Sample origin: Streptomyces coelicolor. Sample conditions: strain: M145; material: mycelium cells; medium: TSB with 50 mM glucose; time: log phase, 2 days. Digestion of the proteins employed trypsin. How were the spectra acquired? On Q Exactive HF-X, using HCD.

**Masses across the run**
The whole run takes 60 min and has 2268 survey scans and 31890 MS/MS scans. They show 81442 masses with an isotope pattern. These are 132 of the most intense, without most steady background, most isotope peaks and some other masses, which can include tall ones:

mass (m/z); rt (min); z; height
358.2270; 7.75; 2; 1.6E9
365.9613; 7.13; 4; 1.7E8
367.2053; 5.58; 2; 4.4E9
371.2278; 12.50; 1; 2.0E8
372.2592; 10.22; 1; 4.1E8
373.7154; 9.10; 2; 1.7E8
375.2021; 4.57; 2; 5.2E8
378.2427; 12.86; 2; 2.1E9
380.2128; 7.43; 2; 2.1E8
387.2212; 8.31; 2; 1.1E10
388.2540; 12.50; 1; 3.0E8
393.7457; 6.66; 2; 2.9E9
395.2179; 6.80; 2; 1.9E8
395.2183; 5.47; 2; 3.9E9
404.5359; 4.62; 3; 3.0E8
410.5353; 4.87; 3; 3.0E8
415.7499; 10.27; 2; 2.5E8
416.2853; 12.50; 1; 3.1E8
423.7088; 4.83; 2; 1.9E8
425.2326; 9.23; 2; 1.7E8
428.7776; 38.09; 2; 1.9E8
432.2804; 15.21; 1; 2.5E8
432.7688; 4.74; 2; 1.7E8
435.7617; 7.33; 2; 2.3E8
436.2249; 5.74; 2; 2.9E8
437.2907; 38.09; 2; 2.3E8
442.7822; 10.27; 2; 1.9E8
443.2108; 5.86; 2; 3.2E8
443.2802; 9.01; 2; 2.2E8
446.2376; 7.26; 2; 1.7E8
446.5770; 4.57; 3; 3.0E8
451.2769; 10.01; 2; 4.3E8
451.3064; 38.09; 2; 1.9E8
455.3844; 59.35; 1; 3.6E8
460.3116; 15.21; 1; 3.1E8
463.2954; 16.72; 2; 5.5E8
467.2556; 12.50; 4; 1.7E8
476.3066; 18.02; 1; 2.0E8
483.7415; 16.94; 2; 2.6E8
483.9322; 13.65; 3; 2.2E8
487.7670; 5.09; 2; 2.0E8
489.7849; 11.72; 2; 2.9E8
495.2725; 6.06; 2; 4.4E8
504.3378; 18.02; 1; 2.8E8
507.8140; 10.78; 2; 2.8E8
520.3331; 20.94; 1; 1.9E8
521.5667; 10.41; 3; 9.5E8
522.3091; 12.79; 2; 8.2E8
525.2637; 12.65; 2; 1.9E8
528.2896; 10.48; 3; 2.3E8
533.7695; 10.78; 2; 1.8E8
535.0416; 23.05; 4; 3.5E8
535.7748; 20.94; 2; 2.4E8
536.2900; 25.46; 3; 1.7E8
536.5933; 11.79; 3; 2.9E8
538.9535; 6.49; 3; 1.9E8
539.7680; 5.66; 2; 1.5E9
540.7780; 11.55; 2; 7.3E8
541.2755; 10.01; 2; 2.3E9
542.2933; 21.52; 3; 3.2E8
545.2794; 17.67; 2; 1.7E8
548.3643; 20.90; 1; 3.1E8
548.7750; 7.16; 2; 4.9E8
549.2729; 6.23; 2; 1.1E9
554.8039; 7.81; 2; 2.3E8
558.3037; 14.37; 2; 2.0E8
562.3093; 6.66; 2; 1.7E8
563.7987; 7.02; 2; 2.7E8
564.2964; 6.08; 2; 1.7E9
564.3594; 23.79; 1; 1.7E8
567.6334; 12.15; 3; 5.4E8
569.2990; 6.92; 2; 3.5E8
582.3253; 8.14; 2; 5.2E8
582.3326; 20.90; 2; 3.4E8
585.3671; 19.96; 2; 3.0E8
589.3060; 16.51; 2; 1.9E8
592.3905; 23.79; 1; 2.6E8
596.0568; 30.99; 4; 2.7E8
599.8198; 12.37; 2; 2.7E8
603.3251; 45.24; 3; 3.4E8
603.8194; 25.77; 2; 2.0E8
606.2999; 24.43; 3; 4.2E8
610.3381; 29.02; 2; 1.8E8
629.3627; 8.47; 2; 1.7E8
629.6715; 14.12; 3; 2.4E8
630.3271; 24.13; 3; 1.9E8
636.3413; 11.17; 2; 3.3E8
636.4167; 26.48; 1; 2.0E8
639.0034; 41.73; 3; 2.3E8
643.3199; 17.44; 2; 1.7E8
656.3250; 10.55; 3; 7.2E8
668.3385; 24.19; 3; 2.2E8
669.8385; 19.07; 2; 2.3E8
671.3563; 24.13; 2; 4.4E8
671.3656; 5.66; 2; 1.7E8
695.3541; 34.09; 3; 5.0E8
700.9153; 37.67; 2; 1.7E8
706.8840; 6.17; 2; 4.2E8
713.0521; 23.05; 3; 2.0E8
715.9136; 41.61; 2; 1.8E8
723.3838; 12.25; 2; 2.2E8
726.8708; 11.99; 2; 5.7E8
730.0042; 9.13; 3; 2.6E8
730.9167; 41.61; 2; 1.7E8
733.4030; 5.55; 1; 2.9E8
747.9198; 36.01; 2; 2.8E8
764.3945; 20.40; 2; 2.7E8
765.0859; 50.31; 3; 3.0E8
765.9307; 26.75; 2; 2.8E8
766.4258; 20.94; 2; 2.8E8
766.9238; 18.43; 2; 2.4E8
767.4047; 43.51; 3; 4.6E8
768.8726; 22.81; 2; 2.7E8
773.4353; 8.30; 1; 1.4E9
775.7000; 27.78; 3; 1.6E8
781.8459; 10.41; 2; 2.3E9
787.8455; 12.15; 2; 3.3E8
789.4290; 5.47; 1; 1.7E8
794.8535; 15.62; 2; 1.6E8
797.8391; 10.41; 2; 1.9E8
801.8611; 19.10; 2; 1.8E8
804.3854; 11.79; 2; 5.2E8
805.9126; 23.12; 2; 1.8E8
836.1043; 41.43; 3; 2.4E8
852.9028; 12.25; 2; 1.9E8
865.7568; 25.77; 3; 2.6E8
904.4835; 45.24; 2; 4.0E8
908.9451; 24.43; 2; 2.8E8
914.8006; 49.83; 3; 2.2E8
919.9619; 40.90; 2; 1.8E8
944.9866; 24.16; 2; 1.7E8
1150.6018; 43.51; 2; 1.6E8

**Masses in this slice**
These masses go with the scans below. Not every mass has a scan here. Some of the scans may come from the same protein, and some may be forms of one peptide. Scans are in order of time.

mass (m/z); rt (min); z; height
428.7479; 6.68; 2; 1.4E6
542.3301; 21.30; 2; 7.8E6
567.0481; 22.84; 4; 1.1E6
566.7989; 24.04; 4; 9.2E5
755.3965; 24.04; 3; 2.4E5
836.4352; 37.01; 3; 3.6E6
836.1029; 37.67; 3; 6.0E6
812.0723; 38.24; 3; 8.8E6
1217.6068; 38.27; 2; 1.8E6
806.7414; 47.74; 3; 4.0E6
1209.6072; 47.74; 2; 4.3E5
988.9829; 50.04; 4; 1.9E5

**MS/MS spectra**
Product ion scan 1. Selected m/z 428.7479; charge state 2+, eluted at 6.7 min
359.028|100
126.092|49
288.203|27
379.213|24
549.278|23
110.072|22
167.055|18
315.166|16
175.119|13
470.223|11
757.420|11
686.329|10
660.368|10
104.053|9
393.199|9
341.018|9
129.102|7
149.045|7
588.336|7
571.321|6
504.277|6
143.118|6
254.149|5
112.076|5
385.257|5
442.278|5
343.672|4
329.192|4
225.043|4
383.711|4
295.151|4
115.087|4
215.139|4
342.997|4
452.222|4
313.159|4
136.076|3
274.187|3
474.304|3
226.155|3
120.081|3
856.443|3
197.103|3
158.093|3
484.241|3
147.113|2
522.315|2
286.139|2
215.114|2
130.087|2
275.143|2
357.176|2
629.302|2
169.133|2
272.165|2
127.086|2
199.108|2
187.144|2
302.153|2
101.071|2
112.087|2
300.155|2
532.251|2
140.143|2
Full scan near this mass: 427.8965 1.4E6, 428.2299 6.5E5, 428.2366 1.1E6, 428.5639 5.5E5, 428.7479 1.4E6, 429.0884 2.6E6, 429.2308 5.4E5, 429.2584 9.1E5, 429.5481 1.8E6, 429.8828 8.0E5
Proposed sequence: K[Acetyl]SDPLVR (30%)
Peak assignments:
359.028|100 ?
126.092|49 imm K(ac)-NH3
288.203|27 ?
379.213|24 ?
549.278|23 ?
110.072|22 ?
167.055|18 ?
315.166|16 ?
175.119|13 y1
470.223|11 b4
757.420|11 ?
686.329|10 ?
660.368|10 ?
104.053|9 ?
393.199|9 ?
341.018|9 ?
129.102|7 ?
149.045|7 ?
588.336|7 ?
571.321|6 ?
504.277|6 ?
143.118|6 a1
254.149|5 ?
112.076|5 ?
385.257|5 ?
442.278|5 ?
343.672|4 ?
329.192|4 ?
225.043|4 ?
383.711|4 ?
295.151|4 ?
115.087|4 ?
215.139|4 ?
342.997|4 ?
452.222|4 b4-H2O
313.159|4 ?
136.076|3 ?
274.187|3 y2
474.304|3 ?
226.155|3 ?
120.081|3 ?
856.443|3 ?
197.103|3 ?
158.093|3 y1-NH3
484.241|3 ?
147.113|2 ?
522.315|2 ?
286.139|2 ?
215.114|2 ?
130.087|2 ?
275.143|2 ?
357.176|2 ?
629.302|2 ?
169.133|2 ?
272.165|2 ?
127.086|2 ?
199.108|2 ?
187.144|2 ?
302.153|2 ?
101.071|2 ?
112.087|2 imm R-NH3
300.155|2 ?
532.251|2 ?
140.143|2 ?

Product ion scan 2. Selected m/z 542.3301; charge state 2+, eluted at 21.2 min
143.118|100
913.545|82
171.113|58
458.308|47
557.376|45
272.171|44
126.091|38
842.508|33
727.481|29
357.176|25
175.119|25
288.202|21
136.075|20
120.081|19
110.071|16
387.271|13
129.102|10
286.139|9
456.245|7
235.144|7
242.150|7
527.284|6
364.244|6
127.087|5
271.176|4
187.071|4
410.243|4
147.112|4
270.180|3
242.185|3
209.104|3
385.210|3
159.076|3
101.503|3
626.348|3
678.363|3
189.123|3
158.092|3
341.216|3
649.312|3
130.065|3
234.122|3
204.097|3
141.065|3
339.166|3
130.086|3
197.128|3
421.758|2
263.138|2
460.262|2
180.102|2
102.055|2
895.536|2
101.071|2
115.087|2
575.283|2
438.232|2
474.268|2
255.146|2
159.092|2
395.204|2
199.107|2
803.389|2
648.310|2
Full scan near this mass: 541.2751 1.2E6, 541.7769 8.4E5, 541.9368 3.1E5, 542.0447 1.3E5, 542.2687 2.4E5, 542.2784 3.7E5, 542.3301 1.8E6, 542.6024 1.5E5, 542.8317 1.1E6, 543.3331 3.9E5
Proposed sequence: AVADK[Acetyl]VAVLR (99%)
Peak assignments:
143.118|100 a2
913.545|82 y8
171.113|58 b2
458.308|47 y4
557.376|45 y5
272.171|44 ?
126.091|38 imm K(ac)-NH3
842.508|33 y7
727.481|29 y6
357.176|25 b4
175.119|25 y1
288.202|21 y2
136.075|20 ?
120.081|19 ?
110.071|16 ?
387.271|13 y3
129.102|10 ?
286.139|9 internal DK[Acetyl]
456.245|7 internal VADK[Acetyl]
235.144|7 ?
242.150|7 b3
527.284|6 b5
364.244|6 y6 2+
127.087|5 ?
271.176|4 y2-NH3
187.071|4 internal AD
410.243|4 ?
147.112|4 ?
270.180|3 internal K[Acetyl]V
242.185|3 internal K[Acetyl]V-CO
209.104|3 ?
385.210|3 internal DK[Acetyl]V
159.076|3 internal AD-CO
101.503|3 ?
626.348|3 b6
678.363|3 ?
189.123|3 ?
158.092|3 y1-NH3
341.216|3 internal K[Acetyl]VA
649.312|3 ?
130.065|3 ?
234.122|3 ?
204.097|3 ?
141.065|3 ?
339.166|3 b4-H2O
130.086|3 ?
197.128|3 ?
421.758|2 y7 2+
263.138|2 ?
460.262|2 ?
180.102|2 ?
102.055|2 ?
895.536|2 y8-H2O
101.071|2 ?
115.087|2 ?
575.283|2 ?
438.232|2 ?
474.268|2 ?
255.146|2 ?
159.092|2 ?
395.204|2 ?
199.107|2 ?
803.389|2 ?
648.310|2 ?

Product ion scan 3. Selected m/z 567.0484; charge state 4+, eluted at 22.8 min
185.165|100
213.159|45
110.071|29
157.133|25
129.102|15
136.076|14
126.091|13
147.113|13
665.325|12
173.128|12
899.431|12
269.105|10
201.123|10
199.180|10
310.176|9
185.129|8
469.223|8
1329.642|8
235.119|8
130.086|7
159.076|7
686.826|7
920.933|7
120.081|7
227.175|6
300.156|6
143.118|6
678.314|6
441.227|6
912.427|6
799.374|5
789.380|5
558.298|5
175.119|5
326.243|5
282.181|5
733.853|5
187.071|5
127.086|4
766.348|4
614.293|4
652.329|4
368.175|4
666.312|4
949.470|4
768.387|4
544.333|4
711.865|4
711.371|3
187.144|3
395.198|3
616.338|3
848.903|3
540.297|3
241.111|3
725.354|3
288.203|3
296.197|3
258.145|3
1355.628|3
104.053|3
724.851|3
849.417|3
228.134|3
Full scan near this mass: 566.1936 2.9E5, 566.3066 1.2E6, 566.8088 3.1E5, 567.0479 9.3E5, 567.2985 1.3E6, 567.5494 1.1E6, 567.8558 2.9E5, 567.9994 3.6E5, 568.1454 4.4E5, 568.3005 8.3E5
Proposed sequence: no confident match

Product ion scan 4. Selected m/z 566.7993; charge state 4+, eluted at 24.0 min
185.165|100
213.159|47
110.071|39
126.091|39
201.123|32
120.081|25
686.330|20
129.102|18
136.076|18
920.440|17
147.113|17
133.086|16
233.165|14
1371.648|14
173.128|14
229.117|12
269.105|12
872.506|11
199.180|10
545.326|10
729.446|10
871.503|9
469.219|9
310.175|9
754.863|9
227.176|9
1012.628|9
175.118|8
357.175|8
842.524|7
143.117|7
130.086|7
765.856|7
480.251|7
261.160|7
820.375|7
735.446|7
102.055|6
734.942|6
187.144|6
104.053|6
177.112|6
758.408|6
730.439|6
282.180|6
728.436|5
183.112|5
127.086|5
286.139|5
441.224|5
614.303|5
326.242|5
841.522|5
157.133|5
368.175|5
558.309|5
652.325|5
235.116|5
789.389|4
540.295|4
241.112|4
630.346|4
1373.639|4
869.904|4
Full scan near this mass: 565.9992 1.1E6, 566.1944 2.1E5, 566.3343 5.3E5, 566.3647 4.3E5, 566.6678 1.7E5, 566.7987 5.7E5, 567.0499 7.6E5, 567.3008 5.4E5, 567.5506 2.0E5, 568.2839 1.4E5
Proposed sequence: VLLVTVMHPAEDK[Acetyl]HNEVYK (99%)
Peak assignments:
185.165|100 a2
213.159|47 b2
110.071|39 imm H
126.091|39 imm K(ac)-NH3
201.123|32 internal VT
120.081|25 ?
686.330|20 y11 2+
129.102|18 y1-H2O
136.076|18 imm Y
920.440|17 y15 2+
147.113|17 y1
133.086|16 ?
233.165|14 ?
1371.648|14 y11
173.128|14 internal VT-CO
229.117|12 internal EV
269.105|12 internal MH
872.506|11 ?
199.180|10 internal LL-CO
545.326|10 ?
729.446|10 ?
871.503|9 ?
469.219|9 internal TVMH
310.175|9 y2
754.863|9 y12 2+
227.176|9 internal LL
1012.628|9 ?
175.118|8 ?
357.175|8 ?
842.524|7 ?
143.117|7 imm K(ac)
130.086|7 y1-NH3
765.856|7 ?
480.251|7 y7 2+
261.160|7 ?
820.375|7 y13 2+
735.446|7 ?
102.055|6 imm E
734.942|6 ?
187.144|6 ?
104.053|6 imm M
177.112|6 ?
758.408|6 ?
730.439|6 ?
282.180|6 ?
728.436|5 ?
183.112|5 internal VT-H2O
127.086|5 ?
286.139|5 internal DK[Acetyl]
441.224|5 ?
614.303|5 ?
326.242|5 b3
841.522|5 ?
157.133|5 ?
368.175|5 internal VMH
558.309|5 ?
652.325|5 y5
235.116|5 internal HP
789.389|4 y6
540.295|4 ?
241.112|4 internal MH-CO
630.346|4 ?
1373.639|4 ?
869.904|4 y14 2+

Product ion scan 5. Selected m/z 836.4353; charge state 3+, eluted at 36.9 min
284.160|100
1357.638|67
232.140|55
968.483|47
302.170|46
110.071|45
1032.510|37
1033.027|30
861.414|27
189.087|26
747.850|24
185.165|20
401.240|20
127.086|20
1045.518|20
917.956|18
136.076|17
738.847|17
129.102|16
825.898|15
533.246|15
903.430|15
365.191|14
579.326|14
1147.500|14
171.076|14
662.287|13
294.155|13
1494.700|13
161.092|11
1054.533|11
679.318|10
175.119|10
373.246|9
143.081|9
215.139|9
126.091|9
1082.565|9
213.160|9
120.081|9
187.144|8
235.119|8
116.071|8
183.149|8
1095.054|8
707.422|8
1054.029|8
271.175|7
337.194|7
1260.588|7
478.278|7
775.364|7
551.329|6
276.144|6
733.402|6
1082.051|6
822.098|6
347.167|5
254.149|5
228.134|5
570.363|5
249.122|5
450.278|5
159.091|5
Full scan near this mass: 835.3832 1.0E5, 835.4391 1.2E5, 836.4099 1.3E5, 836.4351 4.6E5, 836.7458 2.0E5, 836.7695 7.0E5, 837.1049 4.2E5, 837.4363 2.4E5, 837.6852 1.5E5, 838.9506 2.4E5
Proposed sequence: STLVK[Carbamyl]TIAGVHPIDEGAIEWDGR (90%)
Peak assignments:
284.160|100 b3-H2O
1357.638|67 y12
232.140|55 y2
968.483|47 y18 2+
302.170|46 b3
110.071|45 imm H
1032.510|37 ?
1033.027|30 ?
861.414|27 y16 2+
189.087|26 b2
747.850|24 y13 2+
185.165|20 internal LV-CO
401.240|20 b4
127.086|20 ?
1045.518|20 y19-NH3 2+
917.956|18 y17 2+
136.076|17 ?
738.847|17 y13-H2O 2+
129.102|16 ?
825.898|15 y15 2+
533.246|15 y4
903.430|15 y8
365.191|14 internal AGVH
579.326|14 ?
1147.500|14 y10
171.076|14 b2-H2O
662.287|13 y5
294.155|13 internal GVH
1494.700|13 y13
161.092|11 a2
1054.533|11 y19 2+ iso1
679.318|10 y12 2+
175.119|10 y1
373.246|9 a4
143.081|9 ?
215.139|9 internal TL
126.091|9 ?
1082.565|9 ?
213.160|9 internal LV
120.081|9 ?
187.144|8 internal TL-CO
235.119|8 internal HP
116.071|8 ?
183.149|8 ?
1095.054|8 y20-NH3 2+
707.422|8 ?
1054.029|8 y19 2+
271.175|7 internal VK[Carbamyl]
337.194|7 b6 2+
1260.588|7 y11
478.278|7 ?
775.364|7 ?
551.329|6 ?
276.144|6 ?
733.402|6 ?
1082.051|6 ?
822.098|6 ?
347.167|5 y3
254.149|5 ?
228.134|5 internal AGV
570.363|5 ?
249.122|5 ?
450.278|5 ?
159.091|5 imm W

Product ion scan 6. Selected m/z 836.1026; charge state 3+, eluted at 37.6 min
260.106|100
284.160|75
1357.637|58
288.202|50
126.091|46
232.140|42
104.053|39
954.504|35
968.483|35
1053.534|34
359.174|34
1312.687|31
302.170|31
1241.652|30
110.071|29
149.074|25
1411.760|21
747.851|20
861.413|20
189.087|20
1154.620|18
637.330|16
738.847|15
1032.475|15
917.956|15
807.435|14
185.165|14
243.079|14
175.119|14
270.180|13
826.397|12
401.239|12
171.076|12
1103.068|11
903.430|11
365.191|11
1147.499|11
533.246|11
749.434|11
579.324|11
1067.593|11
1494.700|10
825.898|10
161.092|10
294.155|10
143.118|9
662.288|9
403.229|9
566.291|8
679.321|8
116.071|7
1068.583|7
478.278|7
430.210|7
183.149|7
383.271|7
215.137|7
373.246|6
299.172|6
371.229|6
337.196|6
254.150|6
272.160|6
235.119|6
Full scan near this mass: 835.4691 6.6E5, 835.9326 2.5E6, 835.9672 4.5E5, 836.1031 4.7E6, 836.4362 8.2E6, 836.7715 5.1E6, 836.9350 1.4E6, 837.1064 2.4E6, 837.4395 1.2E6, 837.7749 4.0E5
Against scan 5, this peptide measures about 1.00 Da lighter. Recurring here: that scan's y12, y12 2+, y13, y13 2+, y15 2+, y16 2+, y17 2+ and y18 2+. Shifted by that mass, divided by the ion's charge: scan 5's y19 2+ to 1053.534.
Proposed sequence: STLVK[Acetyl]TIAGVHPIDEGAIEWDGR (99%)
Peak assignments:
260.106|100 ?
284.160|75 b3-H2O
1357.637|58 y12
288.202|50 ?
126.091|46 imm K(ac)-NH3
232.140|42 y2
104.053|39 ?
954.504|35 ?
968.483|35 y18 2+
1053.534|34 y19 2+
359.174|34 ?
1312.687|31 ?
302.170|31 b3
1241.652|30 ?
110.071|29 imm H
149.074|25 ?
1411.760|21 ?
747.851|20 y13 2+
861.413|20 y16 2+
189.087|20 b2
1154.620|18 ?
637.330|16 ?
738.847|15 y13-H2O 2+
1032.475|15 y9
917.956|15 y17 2+
807.435|14 ?
185.165|14 ?
243.079|14 ?
175.119|14 y1
270.180|13 internal VK[Acetyl]
826.397|12 y15 2+ iso1
401.239|12 b4
171.076|12 b2-H2O
1103.068|11 y20 2+
903.430|11 y8
365.191|11 internal AGVH
1147.499|11 y10
533.246|11 y4
749.434|11 ?
579.324|11 ?
1067.593|11 ?
1494.700|10 y13
825.898|10 y15 2+
161.092|10 a2
294.155|10 internal GVH
143.118|9 imm K(ac)
662.288|9 y5
403.229|9 ?
566.291|8 ?
679.321|8 y12 2+
116.071|7 ?
1068.583|7 ?
478.278|7 ?
430.210|7 ?
183.149|7 ?
383.271|7 ?
215.137|7 internal TL
373.246|6 a4
299.172|6 ?
371.229|6 internal VK[Acetyl]T
337.196|6 ?
254.150|6 internal K[Acetyl]T-H2O
272.160|6 internal K[Acetyl]T
235.119|6 internal HP

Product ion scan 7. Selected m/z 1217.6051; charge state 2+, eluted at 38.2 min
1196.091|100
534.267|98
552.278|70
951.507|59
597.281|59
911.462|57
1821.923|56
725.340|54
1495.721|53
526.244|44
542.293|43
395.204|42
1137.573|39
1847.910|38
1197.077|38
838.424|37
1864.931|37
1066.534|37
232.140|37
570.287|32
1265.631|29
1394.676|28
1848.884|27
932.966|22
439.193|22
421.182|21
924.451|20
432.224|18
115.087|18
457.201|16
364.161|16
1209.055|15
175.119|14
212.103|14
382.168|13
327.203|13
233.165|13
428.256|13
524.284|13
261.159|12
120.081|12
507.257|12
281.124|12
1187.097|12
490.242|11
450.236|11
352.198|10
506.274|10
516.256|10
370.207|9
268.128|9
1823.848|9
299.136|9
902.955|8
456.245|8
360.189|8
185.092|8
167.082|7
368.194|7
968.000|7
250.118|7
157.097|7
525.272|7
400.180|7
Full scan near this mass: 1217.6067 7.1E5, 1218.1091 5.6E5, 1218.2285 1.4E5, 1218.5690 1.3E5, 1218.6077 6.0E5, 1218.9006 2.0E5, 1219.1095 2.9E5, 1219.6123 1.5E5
Proposed sequence: GGPSTGLPTK[Carbamyl]TEQADLLQAM[Oxidation]FGR (90%)
Peak assignments:
1196.091|100 ?
534.267|98 ?
552.278|70 b7-H2O
951.507|59 y8
597.281|59 y5
911.462|57 ?
1821.923|56 ?
725.340|54 y6
1495.721|53 y13
526.244|44 y4
542.293|43 a7
395.204|42 ?
1137.573|39 y10
1847.910|38 y16-NH3
1197.077|38 ?
838.424|37 y7
1864.931|37 y16
1066.534|37 y9
232.140|37 y2
570.287|32 b7
1265.631|29 y11
1394.676|28 y12
1848.884|27 ?
932.966|22 y16 2+
439.193|22 b6-H2O
421.182|21 ?
924.451|20 y16-NH3 2+
432.224|18 ?
115.087|18 ?
457.201|16 b6
364.161|16 ?
1209.055|15 ?
175.119|14 y1
212.103|14 b3
382.168|13 b5-H2O
327.203|13 ?
233.165|13 ?
428.256|13 ?
524.284|13 ?
261.159|12 ?
120.081|12 imm F
507.257|12 ?
281.124|12 b4-H2O
1187.097|12 ?
490.242|11 ?
450.236|11 ?
352.198|10 internal PTK[Carbamyl]-H2O
506.274|10 ?
516.256|10 ?
370.207|9 internal PTK[Carbamyl]
268.128|9 ?
1823.848|9 ?
299.136|9 b4
902.955|8 ?
456.245|8 internal PSTGL
360.189|8 ?
185.092|8 internal PS
167.082|7 internal PS-H2O
368.194|7 ?
968.000|7 ?
250.118|7 ?
157.097|7 internal PS-CO
525.272|7 ?
400.180|7 b5

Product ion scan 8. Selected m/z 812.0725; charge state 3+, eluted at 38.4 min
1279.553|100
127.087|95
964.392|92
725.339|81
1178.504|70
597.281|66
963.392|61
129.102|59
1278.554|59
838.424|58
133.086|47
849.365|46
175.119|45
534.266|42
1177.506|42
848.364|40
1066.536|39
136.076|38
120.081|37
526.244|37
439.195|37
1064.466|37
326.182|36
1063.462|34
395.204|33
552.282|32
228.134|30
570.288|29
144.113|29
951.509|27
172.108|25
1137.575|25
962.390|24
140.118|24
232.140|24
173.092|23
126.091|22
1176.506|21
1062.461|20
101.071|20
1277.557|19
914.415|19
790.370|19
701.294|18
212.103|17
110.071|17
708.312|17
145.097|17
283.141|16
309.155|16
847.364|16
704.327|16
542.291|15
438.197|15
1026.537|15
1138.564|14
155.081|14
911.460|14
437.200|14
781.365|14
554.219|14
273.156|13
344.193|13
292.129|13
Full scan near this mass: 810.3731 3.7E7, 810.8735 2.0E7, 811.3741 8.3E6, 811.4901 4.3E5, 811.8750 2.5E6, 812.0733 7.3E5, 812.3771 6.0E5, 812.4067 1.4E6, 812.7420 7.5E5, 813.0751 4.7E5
Proposed sequence: GGPSTGLPTK[Acetyl]TEQADLLQAM[Oxidation]FGR with an M+1 precursor (90%); alternatively GGPSTGLPTK[Acetyl]TEQ[Deamidated]ADLLQAM[Oxidation]FGR (10%)
Peak assignments for the first candidate:
1279.553|100 ?
127.087|95 ?
964.392|92 ?
725.339|81 y6
1178.504|70 ?
597.281|66 y5
963.392|61 ?
129.102|59 ?
1278.554|59 ?
838.424|58 y7
133.086|47 ?
849.365|46 ?
175.119|45 y1
534.266|42 ?
1177.506|42 ?
848.364|40 ?
1066.536|39 y9
136.076|38 ?
120.081|37 imm F
526.244|37 y4
439.195|37 b6-H2O
1064.466|37 ?
326.182|36 ?
1063.462|34 ?
395.204|33 ?
552.282|32 b7-H2O
228.134|30 ?
570.288|29 b7
144.113|29 ?
951.509|27 y8
172.108|25 ?
1137.575|25 y10
962.390|24 ?
140.118|24 ?
232.140|24 y2
173.092|23 ?
126.091|22 imm K(ac)-NH3
1176.506|21 ?
1062.461|20 ?
101.071|20 imm Q
1277.557|19 ?
914.415|19 ?
790.370|19 ?
701.294|18 ?
212.103|17 b3
110.071|17 ?
708.312|17 y6-NH3
145.097|17 ?
283.141|16 ?
309.155|16 ?
847.364|16 ?
704.327|16 ?
542.291|15 a7
438.197|15 ?
1026.537|15 ?
1138.564|14 ?
155.081|14 ?
911.460|14 ?
437.200|14 ?
781.365|14 ?
554.219|14 ?
273.156|13 ?
344.193|13 ?
292.129|13 ?

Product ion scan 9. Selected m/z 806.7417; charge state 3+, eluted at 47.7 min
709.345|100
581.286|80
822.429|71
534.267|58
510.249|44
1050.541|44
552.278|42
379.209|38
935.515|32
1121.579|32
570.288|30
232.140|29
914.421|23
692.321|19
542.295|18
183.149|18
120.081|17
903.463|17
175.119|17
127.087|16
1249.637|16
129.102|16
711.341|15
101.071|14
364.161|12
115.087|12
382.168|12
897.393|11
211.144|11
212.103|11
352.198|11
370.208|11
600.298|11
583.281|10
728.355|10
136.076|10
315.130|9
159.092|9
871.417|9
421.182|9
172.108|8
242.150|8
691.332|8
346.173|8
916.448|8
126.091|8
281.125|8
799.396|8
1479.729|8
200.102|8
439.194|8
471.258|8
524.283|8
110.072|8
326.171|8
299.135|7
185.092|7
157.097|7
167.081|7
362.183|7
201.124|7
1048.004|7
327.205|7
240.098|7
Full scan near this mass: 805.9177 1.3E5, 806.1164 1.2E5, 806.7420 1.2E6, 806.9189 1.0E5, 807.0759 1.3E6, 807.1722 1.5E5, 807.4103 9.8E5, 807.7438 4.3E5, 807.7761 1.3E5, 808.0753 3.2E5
Proposed sequence: GGPSTGLPTK[Acetyl]TEQADLLQAMFGR with an M+1 precursor (99%)
Peak assignments:
709.345|100 y6
581.286|80 y5
822.429|71 y7
534.267|58 ?
510.249|44 y4
1050.541|44 y9
552.278|42 b7-H2O
379.209|38 y3
935.515|32 y8
1121.579|32 y10
570.288|30 b7
232.140|29 y2
914.421|23 ?
692.321|19 y6-NH3
542.295|18 a7
183.149|18 internal LP-CO
120.081|17 imm F
903.463|17 ?
175.119|17 y1
127.087|16 ?
1249.637|16 y11
129.102|16 ?
711.341|15 ?
101.071|14 imm Q
364.161|12 ?
115.087|12 ?
382.168|12 b5-H2O
897.393|11 ?
211.144|11 internal LP
212.103|11 b3
352.198|11 ?
370.208|11 ?
600.298|11 ?
583.281|10 ?
728.355|10 ?
136.076|10 ?
315.130|9 internal QAD
159.092|9 ?
871.417|9 ?
421.182|9 ?
172.108|8 internal QA-CO
242.150|8 internal LQ
691.332|8 ?
346.173|8 ?
916.448|8 ?
126.091|8 imm K(ac)-NH3
281.125|8 b4-H2O
799.396|8 ?
1479.729|8 y13
200.102|8 internal QA
439.194|8 b6-H2O
471.258|8 ?
524.283|8 ?
110.072|8 ?
326.171|8 ?
299.135|7 b4
185.092|7 internal PS
157.097|7 internal PS-CO
167.081|7 internal PS-H2O
362.183|7 y3-NH3
201.124|7 ?
1048.004|7 ?
327.205|7 ?
240.098|7 ?

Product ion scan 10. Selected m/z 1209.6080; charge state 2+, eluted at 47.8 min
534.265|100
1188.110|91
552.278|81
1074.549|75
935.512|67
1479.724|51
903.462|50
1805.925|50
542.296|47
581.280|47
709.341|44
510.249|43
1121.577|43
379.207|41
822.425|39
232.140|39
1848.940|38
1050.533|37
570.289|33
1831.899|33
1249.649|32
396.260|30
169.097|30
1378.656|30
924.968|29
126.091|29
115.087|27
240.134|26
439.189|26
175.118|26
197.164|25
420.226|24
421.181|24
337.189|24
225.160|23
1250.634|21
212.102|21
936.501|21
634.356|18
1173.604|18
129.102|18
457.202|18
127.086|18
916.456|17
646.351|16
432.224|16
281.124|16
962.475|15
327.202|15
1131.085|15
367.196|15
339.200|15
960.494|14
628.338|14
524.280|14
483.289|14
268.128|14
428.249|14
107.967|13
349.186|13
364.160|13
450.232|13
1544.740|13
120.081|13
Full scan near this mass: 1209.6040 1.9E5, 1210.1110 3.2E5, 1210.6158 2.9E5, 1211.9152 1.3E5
Proposed sequence: GGPSTGLPTK[Acetyl]TEQADLLQAMFGR with an M+1 precursor (99%)
Peak assignments:
534.265|100 ?
1188.110|91 ?
552.278|81 b7-H2O
1074.549|75 ?
935.512|67 y8
1479.724|51 y13
903.462|50 ?
1805.925|50 ?
542.296|47 ?
581.280|47 y5
709.341|44 y6
510.249|43 y4
1121.577|43 y10
379.207|41 y3
822.425|39 y7
232.140|39 y2
1848.940|38 ?
1050.533|37 y9
570.289|33 b7
1831.899|33 ?
1249.649|32 y11
396.260|30 ?
169.097|30 ?
1378.656|30 y12
924.968|29 ?
126.091|29 imm K(ac)-NH3
115.087|27 ?
240.134|26 ?
439.189|26 b6-H2O
175.118|26 y1
197.164|25 ?
420.226|24 ?
421.181|24 ?
337.189|24 ?
225.160|23 ?
1250.634|21 ?
212.102|21 b3
936.501|21 ?
634.356|18 ?
1173.604|18 ?
129.102|18 ?
457.202|18 b6
127.086|18 ?
916.456|17 ?
646.351|16 ?
432.224|16 ?
281.124|16 b4-H2O
962.475|15 ?
327.202|15 ?
1131.085|15 ?
367.196|15 ?
339.200|15 ?
960.494|14 ?
628.338|14 ?
524.280|14 ?
483.289|14 ?
268.128|14 ?
428.249|14 ?
107.967|13 ?
349.186|13 ?
364.160|13 ?
450.232|13 ?
1544.740|13 ?
120.081|13 imm F

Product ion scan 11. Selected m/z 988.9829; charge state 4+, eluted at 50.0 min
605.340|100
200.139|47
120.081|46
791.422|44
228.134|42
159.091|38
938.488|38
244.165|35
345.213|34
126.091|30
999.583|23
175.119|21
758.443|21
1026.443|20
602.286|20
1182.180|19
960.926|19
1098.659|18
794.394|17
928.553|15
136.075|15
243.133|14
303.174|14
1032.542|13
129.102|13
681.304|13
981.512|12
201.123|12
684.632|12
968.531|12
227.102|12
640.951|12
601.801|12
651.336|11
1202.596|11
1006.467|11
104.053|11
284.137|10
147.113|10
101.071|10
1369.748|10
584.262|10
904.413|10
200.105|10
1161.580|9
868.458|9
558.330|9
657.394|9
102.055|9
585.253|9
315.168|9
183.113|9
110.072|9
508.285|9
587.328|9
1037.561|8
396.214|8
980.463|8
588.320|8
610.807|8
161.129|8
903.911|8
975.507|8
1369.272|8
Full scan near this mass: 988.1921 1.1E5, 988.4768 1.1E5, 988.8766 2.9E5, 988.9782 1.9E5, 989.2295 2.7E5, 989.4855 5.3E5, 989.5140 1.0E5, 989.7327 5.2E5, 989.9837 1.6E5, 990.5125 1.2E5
Proposed sequence: IPEPDELPDLTVQFAQGPNHTLDDGSEVFWPYK[Acetyl]R (90%)
Peak assignments:
605.340|100 y4
200.139|47 ?
120.081|46 imm F
791.422|44 y5
228.134|42 ?
159.091|38 imm W
938.488|38 y6
244.165|35 ?
345.213|34 ?
126.091|30 imm K(ac)-NH3
999.583|23 ?
175.119|21 y1
758.443|21 ?
1026.443|20 ?
602.286|20 ?
1182.180|19 ?
960.926|19 ?
1098.659|18 ?
794.394|17 b7
928.553|15 ?
136.075|15 imm Y
243.133|14 ?
303.174|14 y4 2+
1032.542|13 ?
129.102|13 ?
681.304|13 b6
981.512|12 ?
201.123|12 ?
684.632|12 ?
968.531|12 ?
227.102|12 ?
640.951|12 ?
601.801|12 ?
651.336|11 ?
1202.596|11 b11-H2O
1006.467|11 b9
104.053|11 ?
284.137|10 ?
147.113|10 ?
101.071|10 imm Q
1369.748|10 ?
584.262|10 ?
904.413|10 ?
200.105|10 ?
1161.580|9 ?
868.458|9 ?
558.330|9 ?
657.394|9 ?
102.055|9 imm E
585.253|9 ?
315.168|9 ?
183.113|9 ?
110.072|9 imm H
508.285|9 y3
587.328|9 y4-H2O
1037.561|8 y7
396.214|8 y5 2+
980.463|8 ?
588.320|8 y4-NH3
610.807|8 ?
161.129|8 ?
903.911|8 ?
975.507|8 ?
1369.272|8 ?

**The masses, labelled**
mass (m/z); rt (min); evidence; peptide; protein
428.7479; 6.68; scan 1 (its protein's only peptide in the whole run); K[Acetyl]SDPLVR (only a guess); ribA, if the peptide is right (rests on one peptide)
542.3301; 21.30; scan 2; AVADK[Acetyl]VAVLR; Probable ABC-transport system ATP binding protein (O50504)
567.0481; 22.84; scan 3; no label; -
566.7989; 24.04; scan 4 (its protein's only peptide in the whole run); VLLVTVMHPAEDK[Acetyl]HNEVYK; D-alanyl-D-alanine carboxypeptidase (Q9KZ99) (rests on one peptide)
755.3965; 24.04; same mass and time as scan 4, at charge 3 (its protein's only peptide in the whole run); VLLVTVMHPAEDK[Acetyl]HNEVYK; D-alanyl-D-alanine carboxypeptidase (Q9KZ99) (rests on one peptide)
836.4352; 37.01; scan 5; STLVK[Carbamyl]TIAGVHPIDEGAIEWDGR; Probable ABC-transport system ATP binding protein (O50504)
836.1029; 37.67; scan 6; STLVK[Acetyl]TIAGVHPIDEGAIEWDGR; Probable ABC-transport system ATP binding protein (O50504)
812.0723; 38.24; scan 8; GGPSTGLPTK[Acetyl]TEQADLLQAM[Oxidation]FGR with an M+1 precursor; Oxidoreductase (Q9F2W6)
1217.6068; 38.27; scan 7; GGPSTGLPTK[Carbamyl]TEQADLLQAM[Oxidation]FGR; Oxidoreductase (Q9F2W6)
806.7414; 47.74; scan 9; GGPSTGLPTK[Acetyl]TEQADLLQAMFGR with an M+1 precursor; Oxidoreductase (Q9F2W6)
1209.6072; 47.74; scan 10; GGPSTGLPTK[Acetyl]TEQADLLQAMFGR with an M+1 precursor; Oxidoreductase (Q9F2W6)
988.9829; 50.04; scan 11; IPEPDELPDLTVQFAQGPNHTLDDGSEVFWPYK[Acetyl]R; Oxidoreductase (Q9F2W6)

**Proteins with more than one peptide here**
- Scans 2, 5 and 6: 2 peptides of Probable ABC-transport system ATP binding protein (SCO6010, O50504). These scans cover residues 46-68 and 208-217 of its 260 residues.
- Scans 7, 8, 9, 10 and 11: 2 peptides of Oxidoreductase (SCO4595, Q9F2W6). These scans cover residues 370-392 and 444-477 of its 645 residues.